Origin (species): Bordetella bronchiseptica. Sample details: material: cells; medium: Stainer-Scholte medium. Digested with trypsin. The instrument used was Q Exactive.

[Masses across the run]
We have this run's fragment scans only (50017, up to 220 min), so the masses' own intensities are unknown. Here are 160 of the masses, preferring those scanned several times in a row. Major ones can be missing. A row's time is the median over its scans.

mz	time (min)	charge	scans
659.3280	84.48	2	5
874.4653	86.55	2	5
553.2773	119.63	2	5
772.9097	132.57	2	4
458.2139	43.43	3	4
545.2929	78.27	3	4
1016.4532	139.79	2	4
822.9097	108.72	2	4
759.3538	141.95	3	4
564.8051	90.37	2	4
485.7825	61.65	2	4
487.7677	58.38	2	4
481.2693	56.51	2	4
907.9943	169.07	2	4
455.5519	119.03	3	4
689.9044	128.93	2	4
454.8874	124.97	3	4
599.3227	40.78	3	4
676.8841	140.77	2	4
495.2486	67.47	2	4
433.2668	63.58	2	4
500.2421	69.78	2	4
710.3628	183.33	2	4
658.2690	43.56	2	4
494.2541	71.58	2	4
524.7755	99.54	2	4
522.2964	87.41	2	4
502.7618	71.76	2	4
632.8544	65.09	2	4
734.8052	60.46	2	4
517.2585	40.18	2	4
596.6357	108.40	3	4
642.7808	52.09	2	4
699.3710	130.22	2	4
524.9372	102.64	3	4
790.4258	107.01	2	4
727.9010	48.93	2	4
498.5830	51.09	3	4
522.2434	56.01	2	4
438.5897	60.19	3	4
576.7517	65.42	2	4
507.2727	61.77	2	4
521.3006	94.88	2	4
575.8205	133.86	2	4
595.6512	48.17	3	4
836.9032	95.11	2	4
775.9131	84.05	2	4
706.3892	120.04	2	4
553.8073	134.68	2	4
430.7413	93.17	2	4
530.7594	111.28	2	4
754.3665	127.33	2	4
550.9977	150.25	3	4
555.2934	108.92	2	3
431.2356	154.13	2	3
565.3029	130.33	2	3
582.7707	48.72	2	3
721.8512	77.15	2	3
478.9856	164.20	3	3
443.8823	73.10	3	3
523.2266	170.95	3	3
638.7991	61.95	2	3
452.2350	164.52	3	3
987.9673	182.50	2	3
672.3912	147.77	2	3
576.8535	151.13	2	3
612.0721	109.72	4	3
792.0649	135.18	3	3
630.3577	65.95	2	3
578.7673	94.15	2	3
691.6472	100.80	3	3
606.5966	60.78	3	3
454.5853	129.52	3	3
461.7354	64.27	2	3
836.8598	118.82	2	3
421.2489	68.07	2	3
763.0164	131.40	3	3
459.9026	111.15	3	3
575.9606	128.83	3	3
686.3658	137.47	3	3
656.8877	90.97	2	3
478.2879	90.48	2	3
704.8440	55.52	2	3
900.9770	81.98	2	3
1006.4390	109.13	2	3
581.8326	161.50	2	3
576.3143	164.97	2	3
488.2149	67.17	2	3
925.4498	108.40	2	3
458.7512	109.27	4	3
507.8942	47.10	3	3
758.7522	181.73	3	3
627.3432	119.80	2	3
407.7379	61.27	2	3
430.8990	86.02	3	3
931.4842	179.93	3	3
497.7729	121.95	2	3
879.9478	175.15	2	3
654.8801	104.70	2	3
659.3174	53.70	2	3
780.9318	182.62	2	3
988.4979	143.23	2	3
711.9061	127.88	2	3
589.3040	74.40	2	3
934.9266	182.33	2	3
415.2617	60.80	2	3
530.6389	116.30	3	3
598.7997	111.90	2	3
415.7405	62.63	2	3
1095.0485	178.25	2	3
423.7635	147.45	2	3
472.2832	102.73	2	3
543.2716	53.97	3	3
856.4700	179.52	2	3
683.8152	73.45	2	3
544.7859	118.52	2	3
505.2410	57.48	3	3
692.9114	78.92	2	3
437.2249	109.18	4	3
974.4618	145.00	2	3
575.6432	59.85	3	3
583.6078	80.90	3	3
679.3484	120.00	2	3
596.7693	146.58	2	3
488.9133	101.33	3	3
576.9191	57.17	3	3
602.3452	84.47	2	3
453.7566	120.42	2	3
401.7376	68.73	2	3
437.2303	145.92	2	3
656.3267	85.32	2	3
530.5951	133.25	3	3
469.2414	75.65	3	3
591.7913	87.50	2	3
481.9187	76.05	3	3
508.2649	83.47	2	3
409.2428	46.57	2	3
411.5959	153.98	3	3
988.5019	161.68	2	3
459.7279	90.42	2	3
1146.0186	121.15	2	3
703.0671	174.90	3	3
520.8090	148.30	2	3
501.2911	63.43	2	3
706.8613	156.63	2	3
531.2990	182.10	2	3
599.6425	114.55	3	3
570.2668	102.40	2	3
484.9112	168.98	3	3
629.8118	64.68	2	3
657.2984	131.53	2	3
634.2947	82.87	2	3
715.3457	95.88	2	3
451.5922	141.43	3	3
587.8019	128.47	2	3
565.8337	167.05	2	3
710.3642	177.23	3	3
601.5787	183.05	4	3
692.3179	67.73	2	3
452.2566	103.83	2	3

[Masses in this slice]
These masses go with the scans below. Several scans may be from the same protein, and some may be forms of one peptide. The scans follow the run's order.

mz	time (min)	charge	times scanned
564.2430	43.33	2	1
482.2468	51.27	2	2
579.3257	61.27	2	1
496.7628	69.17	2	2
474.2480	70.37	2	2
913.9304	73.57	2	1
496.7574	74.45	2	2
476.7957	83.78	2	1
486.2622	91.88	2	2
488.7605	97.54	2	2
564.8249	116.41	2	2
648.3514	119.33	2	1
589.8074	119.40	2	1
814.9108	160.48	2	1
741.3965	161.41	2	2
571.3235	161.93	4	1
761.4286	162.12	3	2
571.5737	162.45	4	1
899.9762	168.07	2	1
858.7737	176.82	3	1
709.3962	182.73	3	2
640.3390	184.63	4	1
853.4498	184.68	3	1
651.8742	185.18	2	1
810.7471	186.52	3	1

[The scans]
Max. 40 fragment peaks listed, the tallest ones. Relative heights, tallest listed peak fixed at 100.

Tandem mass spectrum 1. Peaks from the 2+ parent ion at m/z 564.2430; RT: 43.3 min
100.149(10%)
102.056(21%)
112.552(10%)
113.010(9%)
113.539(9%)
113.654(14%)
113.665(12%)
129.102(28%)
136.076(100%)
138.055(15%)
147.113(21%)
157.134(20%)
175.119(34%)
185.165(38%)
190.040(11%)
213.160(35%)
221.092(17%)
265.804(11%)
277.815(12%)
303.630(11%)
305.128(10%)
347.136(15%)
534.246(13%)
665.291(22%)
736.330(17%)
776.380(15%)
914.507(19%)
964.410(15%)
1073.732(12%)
ID: YGGNAMTEER
Confidence: almost certain, 99%
From: Acetylglutamate kinase (argB, Q7WEW1)
What each peak is: {"y1": 175.119, "y4": 534.246, "y5": 665.291, "y6": 736.330, "y9": 964.410, "b2": 221.092, "immonium E": 102.056, "immonium Y": 136.076}

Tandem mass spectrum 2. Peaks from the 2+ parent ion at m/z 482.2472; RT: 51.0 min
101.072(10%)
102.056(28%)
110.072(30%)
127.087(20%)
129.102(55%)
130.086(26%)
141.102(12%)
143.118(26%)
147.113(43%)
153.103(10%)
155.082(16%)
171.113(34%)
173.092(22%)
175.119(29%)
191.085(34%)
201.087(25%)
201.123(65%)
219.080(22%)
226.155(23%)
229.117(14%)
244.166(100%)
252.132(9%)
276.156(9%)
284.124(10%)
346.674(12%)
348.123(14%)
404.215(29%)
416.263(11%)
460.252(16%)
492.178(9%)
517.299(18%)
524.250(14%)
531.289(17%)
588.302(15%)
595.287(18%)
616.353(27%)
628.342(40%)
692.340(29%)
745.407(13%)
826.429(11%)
ID: M[Oxidation]AEVLGAEK
Confidence: highly likely, 90%
From: Acetylglutamate kinase (argB, Q7WEW1)
What each peak is: {"y1": 147.113, "y2": 276.156, "y4": 404.215, "y5": 517.299, "y7": 745.407, "b2": 219.080, "b3": 348.123, "y1-H2O": 129.102, "y1-NH3": 130.086, "b2-CH4SO": 155.082, "b3-CH4SO": 284.124, "a2": 191.085, "immonium E": 102.056}

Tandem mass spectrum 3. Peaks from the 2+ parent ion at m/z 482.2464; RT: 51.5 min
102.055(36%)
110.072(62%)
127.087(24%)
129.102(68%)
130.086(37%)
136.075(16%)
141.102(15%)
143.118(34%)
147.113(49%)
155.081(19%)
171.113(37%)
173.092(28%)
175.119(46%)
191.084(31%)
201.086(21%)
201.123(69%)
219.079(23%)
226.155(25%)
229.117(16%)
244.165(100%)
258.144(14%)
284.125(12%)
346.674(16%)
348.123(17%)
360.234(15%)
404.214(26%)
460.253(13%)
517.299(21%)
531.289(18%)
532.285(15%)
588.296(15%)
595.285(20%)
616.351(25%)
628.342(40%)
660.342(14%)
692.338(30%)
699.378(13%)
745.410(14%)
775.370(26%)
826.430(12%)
Same precursor as scan 2. The peaks in common include that scan's b2, b3, y1, y4, y5 and y7.
ID: M[Oxidation]AEVLGAEK
Confidence: almost certain, 99%
From: Acetylglutamate kinase (argB, Q7WEW1)
What each peak is: {"y1": 147.113, "y4": 404.214, "y5": 517.299, "y7": 745.410, "b2": 219.079, "b3": 348.123, "y1-H2O": 129.102, "y1-NH3": 130.086, "y2-H2O": 258.144, "b2-CH4SO": 155.081, "b3-CH4SO": 284.125, "a2": 191.084, "immonium E": 102.055}

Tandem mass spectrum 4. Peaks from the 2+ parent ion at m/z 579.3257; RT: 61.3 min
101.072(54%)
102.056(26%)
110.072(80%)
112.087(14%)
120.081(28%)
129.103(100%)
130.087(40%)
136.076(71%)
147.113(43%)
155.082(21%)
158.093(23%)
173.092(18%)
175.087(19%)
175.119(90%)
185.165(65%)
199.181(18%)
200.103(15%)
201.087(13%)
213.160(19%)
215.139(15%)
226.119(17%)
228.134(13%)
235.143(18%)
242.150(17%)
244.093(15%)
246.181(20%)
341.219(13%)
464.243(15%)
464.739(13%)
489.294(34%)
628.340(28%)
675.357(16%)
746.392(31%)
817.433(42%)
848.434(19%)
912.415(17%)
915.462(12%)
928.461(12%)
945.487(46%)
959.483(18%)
ID: IVQAAADKWR
Confidence: almost certain, 99%
From: TRAP transporter solute receptor, DctP family (L490_2456, A0ABR4RH31)
What each peak is: {"y1": 175.119, "y3": 489.294, "y5": 675.357, "y6": 746.392, "y7": 817.433, "y8": 945.487, "b2": 213.160, "b3": 341.219, "y1-NH3": 158.093, "y8-NH3": 928.461, "y8-H2O²⁺": 464.243, "y8-NH3²⁺": 464.739, "a2": 185.165, "immonium Q": 101.072, "immonium R-NH3": 112.087}

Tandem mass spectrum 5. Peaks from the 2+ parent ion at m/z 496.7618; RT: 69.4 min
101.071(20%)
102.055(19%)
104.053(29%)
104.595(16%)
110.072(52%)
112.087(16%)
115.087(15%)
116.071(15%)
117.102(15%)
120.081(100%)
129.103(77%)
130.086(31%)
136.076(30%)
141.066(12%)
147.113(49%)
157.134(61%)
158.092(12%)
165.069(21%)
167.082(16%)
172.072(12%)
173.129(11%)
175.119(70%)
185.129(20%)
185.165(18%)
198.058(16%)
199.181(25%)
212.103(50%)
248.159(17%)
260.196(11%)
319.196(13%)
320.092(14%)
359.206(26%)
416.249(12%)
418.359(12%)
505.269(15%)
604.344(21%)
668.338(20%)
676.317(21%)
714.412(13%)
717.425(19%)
ID: DGM[Oxidation]LIQATK
Confidence: highly likely, 90%
From: Acetylglutamate kinase (argB, Q7WEW1)
What each peak is: {"y1": 147.113, "y2": 248.159, "y3": 319.196, "b3": 320.092, "y1-H2O": 129.103, "y1-NH3": 130.086, "immonium Q": 101.071, "immonium M": 104.053}

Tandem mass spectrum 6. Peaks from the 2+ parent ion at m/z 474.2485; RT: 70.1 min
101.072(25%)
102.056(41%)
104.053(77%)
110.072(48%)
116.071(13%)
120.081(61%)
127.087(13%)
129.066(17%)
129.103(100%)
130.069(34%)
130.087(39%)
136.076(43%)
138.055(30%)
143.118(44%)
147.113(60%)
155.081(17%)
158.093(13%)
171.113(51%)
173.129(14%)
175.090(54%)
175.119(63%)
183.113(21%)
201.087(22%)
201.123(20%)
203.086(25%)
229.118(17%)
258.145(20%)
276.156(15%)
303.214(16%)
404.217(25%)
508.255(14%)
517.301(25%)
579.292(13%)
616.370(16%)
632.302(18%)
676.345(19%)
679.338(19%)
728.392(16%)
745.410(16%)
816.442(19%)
Against scan 3, this peptide measures about 16.00 Da lighter. The peaks in common include scan 3's y1, y4, y5 and y7. Moved by the same mass: scan 3's b2 to 203.086.
ID: MAEVLGAEK
Confidence: almost certain, 99%
From: Acetylglutamate kinase (argB, Q7WEW1)
What each peak is: {"y1": 147.113, "y2": 276.156, "y4": 404.217, "y5": 517.301, "y6": 616.370, "y7": 745.410, "y8": 816.442, "b2": 203.086, "y1-H2O": 129.103, "y1-NH3": 130.087, "y2-H2O": 258.145, "y7-NH3": 728.392, "a2": 175.090, "immonium E": 102.056, "immonium M": 104.053}

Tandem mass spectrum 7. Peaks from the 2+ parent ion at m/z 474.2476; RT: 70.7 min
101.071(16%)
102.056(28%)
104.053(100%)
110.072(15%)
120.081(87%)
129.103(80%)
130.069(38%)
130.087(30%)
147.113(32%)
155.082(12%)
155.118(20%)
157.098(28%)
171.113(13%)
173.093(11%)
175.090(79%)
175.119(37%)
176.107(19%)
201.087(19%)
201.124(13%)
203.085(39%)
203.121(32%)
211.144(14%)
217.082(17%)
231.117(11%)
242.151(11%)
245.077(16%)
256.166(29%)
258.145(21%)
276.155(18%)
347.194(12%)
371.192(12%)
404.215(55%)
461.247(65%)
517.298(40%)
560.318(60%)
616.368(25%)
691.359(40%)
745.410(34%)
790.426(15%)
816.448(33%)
The same precursor as scan 6. The peaks in common include scan 6's b2, y1, y2, y4, y5, y6, y7 and y8.
ID: MAEVLGAEK
Confidence: almost certain, 99%
From: Acetylglutamate kinase (argB, Q7WEW1)
What each peak is: {"y1": 147.113, "y2": 276.155, "y3": 347.194, "y4": 404.215, "y5": 517.298, "y6": 616.368, "y7": 745.410, "y8": 816.448, "b2": 203.085, "y1-H2O": 129.103, "y1-NH3": 130.087, "y2-H2O": 258.145, "a2": 175.090, "int. LG": 171.113, "int. AE-CO": 173.093, "int. AE": 201.087, "int. LGA": 242.151, "int. LGAE": 371.192, "immonium E": 102.056, "immonium M": 104.053}
Probably co-isolated: GVVMVGGATR (2+), giving b2 157.098, y1 175.119, b3 256.166, y5 461.247, y6 560.318, y7 691.359, y8 790.426

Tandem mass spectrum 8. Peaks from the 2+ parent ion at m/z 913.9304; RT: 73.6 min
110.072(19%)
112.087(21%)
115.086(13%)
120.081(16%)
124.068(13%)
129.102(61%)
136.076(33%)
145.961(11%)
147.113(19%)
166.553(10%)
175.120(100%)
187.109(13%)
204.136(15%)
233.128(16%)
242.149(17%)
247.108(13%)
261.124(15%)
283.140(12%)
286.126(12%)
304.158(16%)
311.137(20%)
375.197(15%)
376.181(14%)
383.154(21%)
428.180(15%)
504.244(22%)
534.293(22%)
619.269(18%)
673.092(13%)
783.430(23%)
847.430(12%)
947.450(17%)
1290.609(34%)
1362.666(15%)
ID: not identified

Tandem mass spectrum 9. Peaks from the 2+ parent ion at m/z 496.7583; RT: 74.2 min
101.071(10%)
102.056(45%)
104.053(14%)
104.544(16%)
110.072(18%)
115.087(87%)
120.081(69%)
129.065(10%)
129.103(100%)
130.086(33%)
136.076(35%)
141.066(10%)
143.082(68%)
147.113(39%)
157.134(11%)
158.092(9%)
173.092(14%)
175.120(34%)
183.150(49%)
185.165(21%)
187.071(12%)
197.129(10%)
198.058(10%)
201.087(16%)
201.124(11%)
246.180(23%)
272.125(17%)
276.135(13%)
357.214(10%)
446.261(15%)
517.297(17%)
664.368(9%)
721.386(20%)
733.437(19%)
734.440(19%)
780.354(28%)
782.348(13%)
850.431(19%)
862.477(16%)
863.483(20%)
ID: AAEGFAAEVK
Confidence: almost certain, 99%
From: TRAP transporter solute receptor, DctP family (L490_2456, A0ABR4RH31)
What each peak is: {"y1": 147.113, "y2": 246.180, "y4": 446.261, "y5": 517.297, "y6": 664.368, "y7": 721.386, "y8": 850.431, "b2": 143.082, "b3": 272.125, "y1-H2O": 129.103, "y1-NH3": 130.086, "y3-H2O": 357.214, "a2": 115.087, "int. AE-CO": 173.092, "int. EG": 187.071, "int. AE": 201.087, "int. GFA": 276.135, "immonium E": 102.056, "immonium F": 120.081}

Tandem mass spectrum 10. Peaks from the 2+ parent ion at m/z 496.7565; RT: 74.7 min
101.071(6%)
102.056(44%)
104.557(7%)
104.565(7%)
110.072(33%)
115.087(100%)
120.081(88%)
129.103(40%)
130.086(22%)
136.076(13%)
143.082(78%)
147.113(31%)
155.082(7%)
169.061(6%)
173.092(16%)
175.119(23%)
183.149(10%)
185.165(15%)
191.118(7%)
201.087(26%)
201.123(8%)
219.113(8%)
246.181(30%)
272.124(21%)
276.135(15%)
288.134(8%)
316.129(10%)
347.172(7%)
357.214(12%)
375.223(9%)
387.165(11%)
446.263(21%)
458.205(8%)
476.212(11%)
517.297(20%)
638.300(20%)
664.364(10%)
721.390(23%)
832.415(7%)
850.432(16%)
Same precursor as scan 9. Shared peaks include scan 9's b3, y1, y2, y4, y5, y6, y7 and y8.
ID: AAEGFAAEVK
Confidence: almost certain, 99%
From: TRAP transporter solute receptor, DctP family (L490_2456, A0ABR4RH31)
What each peak is: {"y1": 147.113, "y2": 246.181, "y3": 375.223, "y4": 446.263, "y5": 517.297, "y6": 664.364, "y7": 721.390, "y8": 850.432, "b2": 143.082, "b3": 272.124, "b5": 476.212, "y1-H2O": 129.103, "y1-NH3": 130.086, "y3-H2O": 357.214, "y8-H2O": 832.415, "b5-H2O": 458.205, "a2": 115.087, "int. AE-CO": 173.092, "int. FA-CO": 191.118, "int. AE": 201.087, "int. FA": 219.113, "int. GFA": 276.135, "int. GFAA": 347.172, "immonium E": 102.056, "immonium F": 120.081}

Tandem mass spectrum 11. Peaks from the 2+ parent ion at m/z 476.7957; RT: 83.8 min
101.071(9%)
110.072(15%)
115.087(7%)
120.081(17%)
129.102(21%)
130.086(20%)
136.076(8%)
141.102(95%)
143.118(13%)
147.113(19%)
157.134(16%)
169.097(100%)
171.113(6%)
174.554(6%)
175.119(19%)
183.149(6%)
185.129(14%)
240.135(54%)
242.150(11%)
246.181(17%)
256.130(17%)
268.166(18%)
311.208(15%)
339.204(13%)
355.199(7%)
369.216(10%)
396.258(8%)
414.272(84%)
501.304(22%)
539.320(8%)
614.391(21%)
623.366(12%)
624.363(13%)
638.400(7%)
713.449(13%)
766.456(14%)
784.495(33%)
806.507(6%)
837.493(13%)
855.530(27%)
ID: PAAVLSPAVK
Confidence: almost certain, 99%
From: Acetylglutamate kinase (argB, Q7WEW1)
What each peak is: {"y1": 147.113, "y2": 246.181, "y4": 414.272, "y5": 501.304, "y6": 614.391, "y8": 784.495, "y9": 855.530, "b2": 169.097, "b3": 240.135, "b4": 339.204, "b6": 539.320, "y1-H2O": 129.102, "y1-NH3": 130.086, "y5-H2O²⁺": 242.150, "a2": 141.102, "a4": 311.208, "int. AV-CO": 143.118, "int. AV": 171.113, "int. SPA": 256.130, "int. PAV": 268.166, "int. SPAV": 355.199, "int. LSPA": 369.216}

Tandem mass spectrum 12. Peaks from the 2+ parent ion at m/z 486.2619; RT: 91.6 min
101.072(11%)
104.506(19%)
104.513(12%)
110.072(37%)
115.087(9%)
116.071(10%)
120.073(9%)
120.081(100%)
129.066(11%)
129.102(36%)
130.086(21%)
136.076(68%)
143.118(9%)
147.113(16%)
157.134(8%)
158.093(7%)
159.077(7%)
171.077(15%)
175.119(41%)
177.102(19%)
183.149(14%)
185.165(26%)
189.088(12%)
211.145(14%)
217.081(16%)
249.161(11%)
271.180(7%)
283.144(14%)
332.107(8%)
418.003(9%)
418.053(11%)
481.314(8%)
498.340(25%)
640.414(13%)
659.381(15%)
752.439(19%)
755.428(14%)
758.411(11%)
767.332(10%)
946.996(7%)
ID: TDDAAPLLR
Confidence: almost certain, 99%
From: PF08895 domain protein (L490_4768, A0ABR4RF63)
What each peak is: {"y1": 175.119, "y4": 498.340, "y6": 640.414, "b2": 217.081, "b3": 332.107, "y1-NH3": 158.093, "y2-NH3": 271.180, "y4-NH3": 481.314, "a2": 189.088}

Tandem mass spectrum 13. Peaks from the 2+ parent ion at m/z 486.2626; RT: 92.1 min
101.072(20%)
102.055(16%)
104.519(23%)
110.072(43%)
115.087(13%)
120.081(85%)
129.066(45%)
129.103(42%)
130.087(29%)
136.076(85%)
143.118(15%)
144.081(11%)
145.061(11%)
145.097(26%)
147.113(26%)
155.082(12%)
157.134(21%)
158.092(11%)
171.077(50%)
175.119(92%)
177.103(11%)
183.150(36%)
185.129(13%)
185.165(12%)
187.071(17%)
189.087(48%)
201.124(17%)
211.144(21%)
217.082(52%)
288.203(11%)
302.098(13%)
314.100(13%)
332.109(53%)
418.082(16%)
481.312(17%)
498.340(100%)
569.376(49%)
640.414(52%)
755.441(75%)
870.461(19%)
Same precursor as scan 12. Shared peaks include that scan's b2, b3, y1, y4 and y6.
ID: TDDAAPLLR
Confidence: almost certain, 99%
From: PF08895 domain protein (L490_4768, A0ABR4RF63)
What each peak is: {"y1": 175.119, "y2": 288.203, "y4": 498.340, "y5": 569.376, "y6": 640.414, "y7": 755.441, "y8": 870.461, "b2": 217.082, "b3": 332.109, "y1-NH3": 158.092, "y4-NH3": 481.312, "b3-H2O": 314.100, "a2": 189.087, "int. PL-CO": 183.150, "int. DA": 187.071, "int. PL": 211.144, "int. DDA": 302.098}

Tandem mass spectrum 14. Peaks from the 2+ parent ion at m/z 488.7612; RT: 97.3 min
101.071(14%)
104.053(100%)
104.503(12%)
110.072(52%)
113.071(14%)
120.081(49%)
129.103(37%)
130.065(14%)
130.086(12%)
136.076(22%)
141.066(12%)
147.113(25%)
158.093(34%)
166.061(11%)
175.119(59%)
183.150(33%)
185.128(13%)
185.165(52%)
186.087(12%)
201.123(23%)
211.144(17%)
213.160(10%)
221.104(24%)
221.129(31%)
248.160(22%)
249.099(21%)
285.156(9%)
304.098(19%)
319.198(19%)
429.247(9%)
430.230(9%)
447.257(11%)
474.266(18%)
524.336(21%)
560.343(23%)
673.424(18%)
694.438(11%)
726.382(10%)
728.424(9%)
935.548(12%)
Compared with scan 5, the neutral mass is about 16.00 Da lighter. Shared peaks include that scan's y1, y2 and y3. Moved by the same mass: that scan's b3 to 304.098.
ID: DGMLIQATK
Confidence: almost certain, 99%
From: Acetylglutamate kinase (argB, Q7WEW1)
What each peak is: {"y1": 147.113, "y2": 248.160, "y3": 319.198, "y4": 447.257, "y5": 560.343, "y6": 673.424, "b3": 304.098, "y1-H2O": 129.103, "y1-NH3": 130.086, "y4-H2O": 429.247, "y4-NH3": 430.230, "immonium Q": 101.071, "immonium M": 104.053}

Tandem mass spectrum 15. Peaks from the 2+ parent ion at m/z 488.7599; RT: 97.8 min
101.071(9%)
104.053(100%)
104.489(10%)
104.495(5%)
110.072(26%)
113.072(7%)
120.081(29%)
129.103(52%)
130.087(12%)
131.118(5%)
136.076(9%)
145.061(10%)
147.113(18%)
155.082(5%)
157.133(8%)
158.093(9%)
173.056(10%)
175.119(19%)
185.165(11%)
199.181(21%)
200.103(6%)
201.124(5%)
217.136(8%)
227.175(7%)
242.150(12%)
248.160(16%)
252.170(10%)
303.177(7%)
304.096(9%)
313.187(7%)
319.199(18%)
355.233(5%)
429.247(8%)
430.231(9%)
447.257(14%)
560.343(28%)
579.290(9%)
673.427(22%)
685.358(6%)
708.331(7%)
The same precursor as scan 14. Shared peaks include that scan's b3, y1, y2, y3, y4, y5 and y6.
ID: DGMLIQATK
Confidence: almost certain, 99%
From: Acetylglutamate kinase (argB, Q7WEW1)
What each peak is: {"y1": 147.113, "y2": 248.160, "y3": 319.199, "y4": 447.257, "y5": 560.343, "y6": 673.427, "b2": 173.056, "b3": 304.096, "y1-H2O": 129.103, "y1-NH3": 130.087, "y4-H2O": 429.247, "y4-NH3": 430.231, "a2": 145.061, "int. LI-CO": 199.181, "int. QA": 200.103, "int. LI": 227.175, "int. IQ": 242.150, "int. IQA": 313.187, "int. LIQ": 355.233, "immonium Q": 101.071, "immonium M": 104.053}

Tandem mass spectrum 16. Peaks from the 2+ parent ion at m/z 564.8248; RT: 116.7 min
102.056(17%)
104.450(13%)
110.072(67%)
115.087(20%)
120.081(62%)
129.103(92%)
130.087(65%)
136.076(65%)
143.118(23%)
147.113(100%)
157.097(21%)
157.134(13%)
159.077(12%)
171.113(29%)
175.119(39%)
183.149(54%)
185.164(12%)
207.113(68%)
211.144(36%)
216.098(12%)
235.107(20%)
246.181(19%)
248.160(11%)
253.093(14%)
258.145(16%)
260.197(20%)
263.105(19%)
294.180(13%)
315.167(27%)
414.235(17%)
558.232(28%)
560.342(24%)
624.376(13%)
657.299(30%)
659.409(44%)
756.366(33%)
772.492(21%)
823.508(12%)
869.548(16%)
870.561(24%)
ID: SFAHDVVLLK
Confidence: almost certain, 99%
From: Acetylglutamate kinase (argB, Q7WEW1)
What each peak is: {"y1": 147.113, "y2": 260.197, "y7": 823.508, "b2": 235.107, "b5": 558.232, "b6": 657.299, "b7": 756.366, "y1-H2O": 129.103, "y1-NH3": 130.087, "a2": 207.113, "int. HD": 253.093, "immonium H": 110.072, "immonium F": 120.081}
Probably co-isolated: VGTPLVSGAVVK (2+), giving b2 157.097, y2 246.181, b3 258.145, y6 560.342, y7 659.409, y8 772.492, y9 869.548

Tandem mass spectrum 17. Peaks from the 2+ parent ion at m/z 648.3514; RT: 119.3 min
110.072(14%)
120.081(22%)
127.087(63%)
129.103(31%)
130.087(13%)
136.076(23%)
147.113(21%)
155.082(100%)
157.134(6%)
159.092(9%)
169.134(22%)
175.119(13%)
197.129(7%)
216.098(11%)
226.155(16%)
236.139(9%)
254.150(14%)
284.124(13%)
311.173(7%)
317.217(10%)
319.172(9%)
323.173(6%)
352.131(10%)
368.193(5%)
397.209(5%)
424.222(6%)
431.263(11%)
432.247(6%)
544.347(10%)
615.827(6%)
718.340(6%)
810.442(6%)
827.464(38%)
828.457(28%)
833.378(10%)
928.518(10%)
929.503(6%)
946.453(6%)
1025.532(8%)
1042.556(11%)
ID: GPVNTPADLNGLK
Confidence: almost certain, 99%
From: TRAP transporter solute receptor, DctP family (L490_2456, A0ABR4RH31)
What each peak is: {"y1": 147.113, "y3": 317.217, "y4": 431.263, "y5": 544.347, "y8": 827.464, "y9": 928.518, "y10": 1042.556, "b2": 155.082, "b3": 254.150, "b4": 368.193, "y1-H2O": 129.103, "y1-NH3": 130.087, "y8-NH3": 810.442, "y10-NH3": 1025.532, "b3-H2O": 236.139, "a2": 127.087, "a3": 226.155, "int. PV-CO": 169.134, "int. PV": 197.129, "int. NT": 216.098, "int. PAD": 284.124, "int. PVN": 311.173, "int. PADL": 397.209}

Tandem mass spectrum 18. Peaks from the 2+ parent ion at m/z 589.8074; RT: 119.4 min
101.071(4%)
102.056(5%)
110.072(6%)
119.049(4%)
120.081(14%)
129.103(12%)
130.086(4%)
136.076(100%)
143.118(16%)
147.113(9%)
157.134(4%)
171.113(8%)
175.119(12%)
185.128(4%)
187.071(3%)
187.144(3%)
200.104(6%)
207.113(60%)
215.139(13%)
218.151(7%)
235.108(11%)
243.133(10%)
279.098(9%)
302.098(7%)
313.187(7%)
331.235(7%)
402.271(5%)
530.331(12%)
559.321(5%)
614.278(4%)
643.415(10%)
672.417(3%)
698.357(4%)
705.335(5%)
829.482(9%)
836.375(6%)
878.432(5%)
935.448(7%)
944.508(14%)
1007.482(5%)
ID: AYDGELGAALAK
Confidence: almost certain, 99%
From: TRAP transporter solute receptor, DctP family (L490_2456, A0ABR4RH31)
What each peak is: {"y1": 147.113, "y2": 218.151, "y3": 331.235, "y4": 402.271, "y6": 530.331, "y7": 643.415, "y9": 829.482, "y10": 944.508, "b2": 235.108, "y1-H2O": 129.103, "y1-NH3": 130.086, "a2": 207.113, "int. LG-CO": 143.118, "int. AL-CO": 157.134, "int. LG": 171.113, "int. AL": 185.128, "int. GE": 187.071, "int. GAA": 200.104, "int. EL-CO": 215.139, "int. EL": 243.133, "int. YD": 279.098, "int. DGE": 302.098, "int. LGAA": 313.187, "immonium E": 102.056, "immonium Y": 136.076}

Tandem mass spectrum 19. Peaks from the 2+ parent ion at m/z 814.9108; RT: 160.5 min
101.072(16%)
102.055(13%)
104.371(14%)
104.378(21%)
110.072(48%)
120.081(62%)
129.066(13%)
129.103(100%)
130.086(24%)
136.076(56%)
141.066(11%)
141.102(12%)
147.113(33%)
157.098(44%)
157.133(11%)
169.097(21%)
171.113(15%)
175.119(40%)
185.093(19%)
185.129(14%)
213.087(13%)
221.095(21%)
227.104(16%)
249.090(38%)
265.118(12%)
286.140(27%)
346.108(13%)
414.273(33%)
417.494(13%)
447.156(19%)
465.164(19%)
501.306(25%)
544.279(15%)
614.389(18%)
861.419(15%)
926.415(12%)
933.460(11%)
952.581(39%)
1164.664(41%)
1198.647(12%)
Compared with scan 11, the neutral mass is about 676.23 Da heavier. Recurring here: scan 11's y1, y4, y5 and y6.
ID: M[Oxidation]TDTPDPAAVLSPAVK
Confidence: highly likely, 90%
From: Acetylglutamate kinase (argB, Q7WEW1)
What each peak is: {"y1": 147.113, "y4": 414.273, "y5": 501.306, "y6": 614.389, "y10": 952.581, "y12": 1164.664, "b2": 249.090, "b4": 465.164, "y1-H2O": 129.103, "y1-NH3": 130.086, "b2-CH4SO": 185.093, "b3-H2O": 346.108, "b4-H2O": 447.156, "a2": 221.095}

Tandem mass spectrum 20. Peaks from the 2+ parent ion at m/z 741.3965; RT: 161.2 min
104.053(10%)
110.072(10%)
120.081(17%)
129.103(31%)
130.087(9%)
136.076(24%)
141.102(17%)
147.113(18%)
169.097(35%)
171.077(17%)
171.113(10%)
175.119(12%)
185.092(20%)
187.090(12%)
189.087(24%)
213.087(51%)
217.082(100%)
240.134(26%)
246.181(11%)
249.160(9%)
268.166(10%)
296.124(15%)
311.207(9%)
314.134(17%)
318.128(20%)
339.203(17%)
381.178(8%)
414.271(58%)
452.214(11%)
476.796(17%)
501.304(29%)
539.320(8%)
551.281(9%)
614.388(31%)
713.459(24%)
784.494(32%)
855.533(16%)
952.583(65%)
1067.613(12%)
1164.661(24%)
Compared with scan 11, the neutral mass is about 529.20 Da heavier. The peaks in common include that scan's y1, y2, y4, y5, y6, y8 and y9.
ID: TDTPDPAAVLSPAVK
Confidence: almost certain, 99%
From: Acetylglutamate kinase (argB, Q7WEW1)
What each peak is: {"y1": 147.113, "y2": 246.181, "y4": 414.271, "y5": 501.304, "y6": 614.388, "y7": 713.459, "y8": 784.494, "y9": 855.533, "y10": 952.583, "y10²⁺": 476.796, "y11": 1067.613, "y12": 1164.661, "b2": 217.082, "b3": 318.128, "y1-H2O": 129.103, "y1-NH3": 130.087, "a2": 189.087, "int. PA-CO": 141.102, "int. PA": 169.097, "int. AV": 171.113, "int. SP": 185.092, "int. PD": 213.087, "int. PAA": 240.134, "int. PAV": 268.166, "int. DTP-H2O": 296.124, "int. DTP": 314.134, "int. PAAV": 339.203, "int. PDPA": 381.178, "int. PDPAA": 452.214, "int. PAAVLS": 539.320, "int. PDPAAV": 551.281}

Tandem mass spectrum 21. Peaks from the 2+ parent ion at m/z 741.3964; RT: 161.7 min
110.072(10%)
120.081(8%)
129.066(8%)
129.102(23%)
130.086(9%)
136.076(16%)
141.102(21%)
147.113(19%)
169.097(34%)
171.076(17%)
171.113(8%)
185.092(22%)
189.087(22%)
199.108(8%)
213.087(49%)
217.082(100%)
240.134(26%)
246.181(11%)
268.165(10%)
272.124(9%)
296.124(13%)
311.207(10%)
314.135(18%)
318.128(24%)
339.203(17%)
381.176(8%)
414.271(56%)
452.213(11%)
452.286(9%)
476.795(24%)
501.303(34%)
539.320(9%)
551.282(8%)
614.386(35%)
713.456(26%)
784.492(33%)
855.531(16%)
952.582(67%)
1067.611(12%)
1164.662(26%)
Same precursor as scan 20. Recurring here: that scan's y6, y7, y8, y9, y10, y10²⁺, y11 and y12.
ID: TDTPDPAAVLSPAVK
Confidence: almost certain, 99%
From: Acetylglutamate kinase (argB, Q7WEW1)
What each peak is: {"y1": 147.113, "y2": 246.181, "y4": 414.271, "y5": 501.303, "y6": 614.386, "y7": 713.456, "y8": 784.492, "y9": 855.531, "y10": 952.582, "y10²⁺": 476.795, "y11": 1067.611, "y12": 1164.662, "b2": 217.082, "b3": 318.128, "y1-H2O": 129.102, "y1-NH3": 130.086, "a2": 189.087, "int. PA-CO": 141.102, "int. PA": 169.097, "int. AV": 171.113, "int. SP": 185.092, "int. TP": 199.108, "int. PD": 213.087, "int. PAA": 240.134, "int. PAV": 268.165, "int. DTP-H2O": 296.124, "int. DTP": 314.135, "int. PAAV": 339.203, "int. PDPA": 381.176, "int. PDPAA": 452.213, "int. PAAVL": 452.286, "int. PAAVLS": 539.320, "int. PDPAAV": 551.282}

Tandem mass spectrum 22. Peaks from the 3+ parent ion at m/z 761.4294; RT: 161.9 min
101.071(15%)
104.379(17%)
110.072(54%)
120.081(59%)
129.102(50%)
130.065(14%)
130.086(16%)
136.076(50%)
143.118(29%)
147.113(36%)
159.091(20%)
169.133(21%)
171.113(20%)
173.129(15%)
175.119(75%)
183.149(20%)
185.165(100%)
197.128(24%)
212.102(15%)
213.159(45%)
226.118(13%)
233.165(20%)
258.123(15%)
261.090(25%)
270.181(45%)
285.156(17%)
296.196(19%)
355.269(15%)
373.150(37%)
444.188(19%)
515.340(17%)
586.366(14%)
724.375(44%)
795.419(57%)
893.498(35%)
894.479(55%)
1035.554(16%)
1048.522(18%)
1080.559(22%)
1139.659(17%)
ID: LVGLNPVVVHGGGPQIDDALRR
Confidence: highly likely, 90%
From: Acetylglutamate kinase (argB, Q7WEW1)
What each peak is: {"y1": 175.119, "y4": 515.340, "y15²⁺": 795.419, "y17²⁺": 893.498, "y20²⁺": 1035.554, "b2": 213.159, "b3": 270.181, "a2": 185.165, "int. GGP": 212.102, "int. GLN": 285.156, "int. PVV": 296.196, "immonium Q": 101.071, "immonium H": 110.072}
Probably co-isolated: AWDAWVAPGNSPPR (2+), giving b2 258.123, b3 373.150, b4 444.188, y7 724.375, y9 894.479, y10 1080.559

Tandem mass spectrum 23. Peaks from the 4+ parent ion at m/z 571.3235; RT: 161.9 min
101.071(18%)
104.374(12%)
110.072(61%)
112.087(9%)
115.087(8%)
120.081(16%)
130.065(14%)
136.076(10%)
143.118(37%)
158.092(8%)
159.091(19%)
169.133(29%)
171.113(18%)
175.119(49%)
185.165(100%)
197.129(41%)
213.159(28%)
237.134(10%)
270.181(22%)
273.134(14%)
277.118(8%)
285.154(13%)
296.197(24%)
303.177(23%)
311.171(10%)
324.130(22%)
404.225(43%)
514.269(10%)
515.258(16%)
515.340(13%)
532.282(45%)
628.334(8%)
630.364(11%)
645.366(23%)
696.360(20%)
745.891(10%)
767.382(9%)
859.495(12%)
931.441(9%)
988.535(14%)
The same neutral mass as scan 22, in a different charge state and at about the same time. Recurring here: that scan's b2, b3, y1 and y4.
ID: LVGLNPVVVHGGGPQIDDALRR
Confidence: highly likely, 90%
From: Acetylglutamate kinase (argB, Q7WEW1)
What each peak is: {"y1": 175.119, "y4": 515.340, "y5": 630.364, "y13²⁺": 696.360, "y14²⁺": 745.891, "b2": 213.159, "b3": 270.181, "y1-NH3": 158.092, "a2": 185.165, "int. GLN": 285.154, "int. PVV": 296.197, "int. NPV": 311.171, "immonium Q": 101.071, "immonium H": 110.072, "immonium R-NH3": 112.087}
Probably co-isolated: NWDAHVETLLQTGAR (3+), giving y3 303.177, y4 404.225, y5 532.282, y6 645.366, y8 859.495, y9 988.535

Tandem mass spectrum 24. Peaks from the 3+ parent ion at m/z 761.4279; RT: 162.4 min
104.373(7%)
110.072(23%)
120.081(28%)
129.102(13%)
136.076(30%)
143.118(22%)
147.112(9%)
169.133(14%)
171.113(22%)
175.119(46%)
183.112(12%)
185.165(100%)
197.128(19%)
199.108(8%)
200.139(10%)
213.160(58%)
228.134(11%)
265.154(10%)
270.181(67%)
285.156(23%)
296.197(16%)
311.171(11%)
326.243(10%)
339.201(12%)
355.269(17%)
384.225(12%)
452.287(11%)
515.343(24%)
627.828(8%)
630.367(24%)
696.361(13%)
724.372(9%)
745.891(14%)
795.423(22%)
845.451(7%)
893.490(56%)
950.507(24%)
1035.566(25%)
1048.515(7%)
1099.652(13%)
The same neutral mass as scan 23, in a different charge state and at about the same time. Recurring here: scan 23's b2, b3, y1, y4, y5, y13²⁺ and y14²⁺.
ID: LVGLNPVVVHGGGPQIDDALRR
Confidence: almost certain, 99%
From: Acetylglutamate kinase (argB, Q7WEW1)
What each peak is: {"y1": 175.119, "y4": 515.343, "y5": 630.367, "y12²⁺": 627.828, "y13²⁺": 696.361, "y14²⁺": 745.891, "y15²⁺": 795.423, "y17²⁺": 893.490, "y18²⁺": 950.507, "y20²⁺": 1035.566, "b2": 213.160, "b3": 270.181, "a2": 185.165, "int. GL-CO": 143.118, "int. PV-CO": 169.133, "int. GL": 171.113, "int. PV": 197.128, "int. LN-CO": 200.139, "int. LN": 228.134, "int. GLN": 285.156, "int. PVV": 296.197, "int. NPV": 311.171, "int. PQI": 339.201, "int. VGLN": 384.225, "immonium H": 110.072}

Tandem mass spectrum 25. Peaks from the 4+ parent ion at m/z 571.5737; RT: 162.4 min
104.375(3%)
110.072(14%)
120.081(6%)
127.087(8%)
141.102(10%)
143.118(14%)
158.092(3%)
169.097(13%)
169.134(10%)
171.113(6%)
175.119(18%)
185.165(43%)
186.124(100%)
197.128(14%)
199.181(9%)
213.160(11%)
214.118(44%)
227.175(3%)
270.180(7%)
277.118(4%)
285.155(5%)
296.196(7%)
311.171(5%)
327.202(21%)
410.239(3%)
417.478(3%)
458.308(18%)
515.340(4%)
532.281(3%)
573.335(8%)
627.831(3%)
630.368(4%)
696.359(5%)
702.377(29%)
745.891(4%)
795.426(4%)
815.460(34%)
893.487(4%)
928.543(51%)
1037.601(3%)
ID: LVGLNPVVVHGGGPQIDDALRR selected as M+1
Confidence: highly likely, 85%
Other contenders: something else - less likely, 15%
From: Acetylglutamate kinase (argB, Q7WEW1)
What each peak is: {"y1": 175.119, "y4": 515.340, "y5": 630.368, "y12²⁺": 627.831, "y13²⁺": 696.359, "y14²⁺": 745.891, "y15²⁺": 795.426, "y17²⁺": 893.487, "b2": 213.160, "b3": 270.180, "y1-NH3": 158.092, "a2": 185.165, "int. GLN": 285.155, "int. PVV": 296.196, "int. NPV": 311.171, "int. NPVV": 410.239, "immonium H": 110.072}

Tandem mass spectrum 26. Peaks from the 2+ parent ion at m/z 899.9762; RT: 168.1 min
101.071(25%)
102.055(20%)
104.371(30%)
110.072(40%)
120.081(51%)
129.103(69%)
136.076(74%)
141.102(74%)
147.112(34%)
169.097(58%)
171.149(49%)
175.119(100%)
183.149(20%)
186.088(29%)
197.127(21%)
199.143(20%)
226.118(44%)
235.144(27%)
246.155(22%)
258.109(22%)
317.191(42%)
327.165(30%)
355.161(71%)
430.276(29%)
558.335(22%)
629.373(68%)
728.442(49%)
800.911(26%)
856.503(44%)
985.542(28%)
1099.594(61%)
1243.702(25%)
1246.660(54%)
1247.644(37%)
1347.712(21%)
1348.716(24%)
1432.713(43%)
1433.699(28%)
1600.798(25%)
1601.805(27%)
ID: VVPAGEFNEQVAQIAAR
Confidence: almost certain, 99%
From: Enoyl-CoA hydratase/isomerase family protein (L490_4628, A0ABR4RK65)
What each peak is: {"y1": 175.119, "y2": 246.155, "y3": 317.191, "y4": 430.276, "y5": 558.335, "y6": 629.373, "y7": 728.442, "y8": 856.503, "y9": 985.542, "y10": 1099.594, "y11": 1246.660, "y13": 1432.713, "y15": 1600.798, "y15²⁺": 800.911, "b2": 199.143, "a2": 171.149, "int. PA-CO": 141.102, "int. PA": 169.097, "int. VP": 197.127, "int. PAG": 226.118, "int. EQ": 258.109, "int. PAGE": 355.161, "immonium Q": 101.071, "immonium E": 102.055, "immonium F": 120.081, "y15+i": 1601.805}

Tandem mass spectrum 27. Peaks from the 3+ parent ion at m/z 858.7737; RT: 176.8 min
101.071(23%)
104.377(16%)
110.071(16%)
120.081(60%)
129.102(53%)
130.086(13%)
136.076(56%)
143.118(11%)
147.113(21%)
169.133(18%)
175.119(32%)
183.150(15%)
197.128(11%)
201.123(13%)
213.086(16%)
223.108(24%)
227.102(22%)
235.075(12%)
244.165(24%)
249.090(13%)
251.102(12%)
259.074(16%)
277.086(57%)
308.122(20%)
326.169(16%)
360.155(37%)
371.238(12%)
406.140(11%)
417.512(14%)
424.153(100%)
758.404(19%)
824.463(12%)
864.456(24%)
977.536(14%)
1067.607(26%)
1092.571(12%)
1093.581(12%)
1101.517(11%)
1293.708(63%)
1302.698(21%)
ID: KLM[Oxidation]VNKDDPSQPLDIGFVGDITR
Confidence: about even, 60%
Other contenders: something else - about even, 40%
From: Acetylglutamate kinase (argB, Q7WEW1), if the peptide is right
What each peak is: {"y1": 175.119, "y8": 864.456, "y9": 977.536, "y10": 1092.571, "y12": 1302.698, "y3-H2O": 371.238, "immonium Q": 101.071, "immonium F": 120.081, "y10+i": 1093.581}
Probably co-isolated: M[Oxidation]EFPEPVISQAVEPK (2+), giving y1 147.113, y2 244.165, b2 277.086, b3 424.153, y7 758.404, y10 1067.607, y12 1293.708

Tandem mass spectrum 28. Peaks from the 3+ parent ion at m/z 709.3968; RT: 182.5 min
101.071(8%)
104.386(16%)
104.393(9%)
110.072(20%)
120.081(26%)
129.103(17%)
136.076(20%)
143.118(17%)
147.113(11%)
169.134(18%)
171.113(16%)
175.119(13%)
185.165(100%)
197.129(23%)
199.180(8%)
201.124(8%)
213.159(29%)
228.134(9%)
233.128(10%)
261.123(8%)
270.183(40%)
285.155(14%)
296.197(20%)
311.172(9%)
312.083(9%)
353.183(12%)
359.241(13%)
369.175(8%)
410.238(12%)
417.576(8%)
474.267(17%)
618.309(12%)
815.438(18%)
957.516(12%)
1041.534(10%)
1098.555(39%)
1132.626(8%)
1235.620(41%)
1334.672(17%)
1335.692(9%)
Compared with scan 24, the neutral mass is about 156.09 Da lighter. The peaks in common include scan 24's b2, b3 and y1. Shifted by that mass, divided by the ion's charge: scan 24's y4 to 359.241 (y3 here), y5 to 474.267 (y4 here), y13²⁺ to 618.309 (y12²⁺ here), y17²⁺ to 815.438 (y16²⁺ here), y20²⁺ to 957.516 (y19²⁺ here).
ID: LVGLNPVVVHGGGPQIDDALR
Confidence: almost certain, 99%
From: Acetylglutamate kinase (argB, Q7WEW1)
What each peak is: {"y1": 175.119, "y3": 359.241, "y4": 474.267, "y10": 1041.534, "y11": 1098.555, "y12": 1235.620, "y12²⁺": 618.309, "y13": 1334.672, "y16²⁺": 815.438, "y19²⁺": 957.516, "b2": 213.159, "b3": 270.183, "a2": 185.165, "int. GL-CO": 143.118, "int. PV-CO": 169.134, "int. GL": 171.113, "int. PV": 197.129, "int. LN": 228.134, "int. GLN": 285.155, "int. PVV": 296.197, "int. NPV": 311.172, "int. NPVV": 410.238, "immonium Q": 101.071, "immonium H": 110.072}

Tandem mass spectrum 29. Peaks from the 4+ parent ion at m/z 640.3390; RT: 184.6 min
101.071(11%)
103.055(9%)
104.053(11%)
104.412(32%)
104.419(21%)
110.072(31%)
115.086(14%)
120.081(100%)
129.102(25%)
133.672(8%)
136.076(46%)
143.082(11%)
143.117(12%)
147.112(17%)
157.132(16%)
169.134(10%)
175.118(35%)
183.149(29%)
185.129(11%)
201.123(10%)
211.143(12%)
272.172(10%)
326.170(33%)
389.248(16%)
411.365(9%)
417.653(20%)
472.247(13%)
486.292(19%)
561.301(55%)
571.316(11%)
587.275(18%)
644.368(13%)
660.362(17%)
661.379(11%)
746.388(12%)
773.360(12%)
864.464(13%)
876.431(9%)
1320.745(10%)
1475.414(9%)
ID: KLMVNKDDPSQPLDIGFVGDITR
Confidence: about even, 60%
Other contenders: something else - about even, 40%
From: Acetylglutamate kinase (argB, Q7WEW1), if the peptide is right
What each peak is: {"y1": 175.118, "y3": 389.248, "y5": 561.301, "y6": 660.362, "y8": 864.464, "int. PLD": 326.170, "immonium Q": 101.071, "immonium M": 104.053, "immonium F": 120.081}

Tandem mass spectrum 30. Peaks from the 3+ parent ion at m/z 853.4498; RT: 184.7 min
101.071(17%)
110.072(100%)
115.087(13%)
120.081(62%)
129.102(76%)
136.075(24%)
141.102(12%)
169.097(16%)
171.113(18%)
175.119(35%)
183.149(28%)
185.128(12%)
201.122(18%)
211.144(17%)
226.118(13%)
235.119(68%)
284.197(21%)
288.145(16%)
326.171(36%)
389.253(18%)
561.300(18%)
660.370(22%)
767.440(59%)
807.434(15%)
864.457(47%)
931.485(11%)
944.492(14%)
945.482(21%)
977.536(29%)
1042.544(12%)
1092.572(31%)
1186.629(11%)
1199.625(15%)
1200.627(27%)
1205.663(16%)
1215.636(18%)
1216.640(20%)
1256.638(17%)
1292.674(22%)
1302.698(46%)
ID: KLMVNKDDPSQPLDIGFVGDITR
Confidence: almost certain, 99%
From: Acetylglutamate kinase (argB, Q7WEW1)
What each peak is: {"y1": 175.119, "y3": 389.253, "y5": 561.300, "y6": 660.370, "y7": 807.434, "y8": 864.457, "y9": 977.536, "y10": 1092.572, "y11": 1205.663, "y12": 1302.698, "y22²⁺": 1215.636, "b8": 944.492, "b11": 1256.638, "int. PLD": 326.171, "immonium Q": 101.071, "immonium F": 120.081}

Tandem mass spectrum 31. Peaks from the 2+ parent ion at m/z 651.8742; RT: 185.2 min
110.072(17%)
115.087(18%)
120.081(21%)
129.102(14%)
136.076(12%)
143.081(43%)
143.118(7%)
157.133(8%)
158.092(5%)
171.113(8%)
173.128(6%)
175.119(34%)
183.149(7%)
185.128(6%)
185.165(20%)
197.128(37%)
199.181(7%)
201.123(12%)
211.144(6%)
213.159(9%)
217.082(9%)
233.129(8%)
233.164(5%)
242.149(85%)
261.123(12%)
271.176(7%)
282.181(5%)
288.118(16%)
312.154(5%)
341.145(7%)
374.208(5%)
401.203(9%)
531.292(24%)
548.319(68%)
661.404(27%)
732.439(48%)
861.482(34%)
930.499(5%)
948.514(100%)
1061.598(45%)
ID: AAVLSEALPYIR
Confidence: almost certain, 99%
From: Acetylglutamate kinase (argB, Q7WEW1)
What each peak is: {"y1": 175.119, "y4": 548.319, "y5": 661.404, "y6": 732.439, "y7": 861.482, "y8": 948.514, "y9": 1061.598, "b2": 143.081, "b3": 242.149, "y1-NH3": 158.092, "y2-NH3": 271.176, "y4-NH3": 531.292, "y8-H2O": 930.499, "a2": 115.087, "int. AV-CO": 143.118, "int. AL-CO": 157.133, "int. AV": 171.113, "int. LS-CO": 173.128, "int. LP-CO": 183.149, "int. AL": 185.128, "int. VL-CO": 185.165, "int. LS": 201.123, "int. LP": 211.144, "int. VL": 213.159, "int. SE": 217.082, "int. PY-CO": 233.129, "int. PY": 261.123, "int. ALP": 282.181, "int. SEA": 288.118, "int. LPY": 374.208, "int. LSEA": 401.203, "immonium Y": 136.076}

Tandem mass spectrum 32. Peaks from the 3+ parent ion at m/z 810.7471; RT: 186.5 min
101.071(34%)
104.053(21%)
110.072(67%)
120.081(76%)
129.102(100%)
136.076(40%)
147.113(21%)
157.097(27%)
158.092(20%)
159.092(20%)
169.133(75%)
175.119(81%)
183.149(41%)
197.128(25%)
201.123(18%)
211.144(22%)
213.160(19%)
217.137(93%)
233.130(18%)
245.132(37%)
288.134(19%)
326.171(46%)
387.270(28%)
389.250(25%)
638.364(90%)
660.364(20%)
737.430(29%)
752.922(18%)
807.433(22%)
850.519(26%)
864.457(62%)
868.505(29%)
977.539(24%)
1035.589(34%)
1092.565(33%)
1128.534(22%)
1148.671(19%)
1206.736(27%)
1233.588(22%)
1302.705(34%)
Against scan 30, the neutral mass is about 128.11 Da lighter. The peaks in common include that scan's y1, y3, y6, y7, y8, y9, y10 and y12. Shifted by that mass: that scan's b11 to 1128.534 (b10 here).
ID: LMVNKDDPSQPLDIGFVGDITR
Confidence: highly likely, 90%
From: Acetylglutamate kinase (argB, Q7WEW1)
What each peak is: {"y1": 175.119, "y3": 389.250, "y6": 660.364, "y7": 807.433, "y8": 864.457, "y9": 977.539, "y10": 1092.565, "y12": 1302.705, "b2": 245.132, "b10": 1128.534, "y1-NH3": 158.092, "a2": 217.137, "int. PLD": 326.171, "immonium Q": 101.071, "immonium M": 104.053, "immonium F": 120.081}

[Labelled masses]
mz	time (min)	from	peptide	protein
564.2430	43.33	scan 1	YGGNAMTEER	argB
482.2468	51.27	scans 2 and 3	M[Oxidation]AEVLGAEK	argB
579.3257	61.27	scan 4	IVQAAADKWR	TRAP transporter solute receptor, DctP family (A0ABR4RH31)
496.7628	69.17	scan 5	DGM[Oxidation]LIQATK	argB
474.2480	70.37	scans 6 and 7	MAEVLGAEK	argB
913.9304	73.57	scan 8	unknown	-
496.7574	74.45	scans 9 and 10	AAEGFAAEVK	TRAP transporter solute receptor, DctP family (A0ABR4RH31)
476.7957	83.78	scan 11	PAAVLSPAVK	argB
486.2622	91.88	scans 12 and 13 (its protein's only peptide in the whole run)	TDDAAPLLR	PF08895 domain protein (A0ABR4RF63) (rests on one peptide)
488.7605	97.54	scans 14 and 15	DGMLIQATK	argB
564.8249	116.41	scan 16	SFAHDVVLLK	argB
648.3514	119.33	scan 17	GPVNTPADLNGLK	TRAP transporter solute receptor, DctP family (A0ABR4RH31)
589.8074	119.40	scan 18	AYDGELGAALAK	TRAP transporter solute receptor, DctP family (A0ABR4RH31)
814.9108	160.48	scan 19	M[Oxidation]TDTPDPAAVLSPAVK	argB
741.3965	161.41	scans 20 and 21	TDTPDPAAVLSPAVK	argB
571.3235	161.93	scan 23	LVGLNPVVVHGGGPQIDDALRR	argB
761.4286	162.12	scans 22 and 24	LVGLNPVVVHGGGPQIDDALRR	argB
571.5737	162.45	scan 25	LVGLNPVVVHGGGPQIDDALRR selected as M+1	argB
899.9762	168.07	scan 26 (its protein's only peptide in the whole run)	VVPAGEFNEQVAQIAAR	Enoyl-CoA hydratase/isomerase family protein (A0ABR4RK65) (rests on one peptide)
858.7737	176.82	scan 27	KLM[Oxidation]VNKDDPSQPLDIGFVGDITR (uncertain)	argB, if the peptide is right
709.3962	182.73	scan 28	LVGLNPVVVHGGGPQIDDALR	argB
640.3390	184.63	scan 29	KLMVNKDDPSQPLDIGFVGDITR (uncertain)	argB, if the peptide is right
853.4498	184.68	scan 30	KLMVNKDDPSQPLDIGFVGDITR	argB
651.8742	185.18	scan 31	AAVLSEALPYIR	argB
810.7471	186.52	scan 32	LMVNKDDPSQPLDIGFVGDITR	argB

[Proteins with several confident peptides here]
- Scans 1, 2, 3, 5, 6, 7, 11, 14, 15, 16, 19, 20, 21, 22, 23, 24, 25, 28, 30, 31 and 32: 12 peptides of Acetylglutamate kinase (argB, Q7WEW1). These scans cover residues 1-28, 39-48, 52-83, 135-166 and 207-215 of its 300 residues. Scans 27 and 29 may belong here too.
- Scans 4, 9, 10, 17 and 18: 4 peptides of TRAP transporter solute receptor, DctP family (L490_2456, A0ABR4RH31). These scans cover residues 101-110, 177-188, 213-225 and 313-322 of its 385 residues.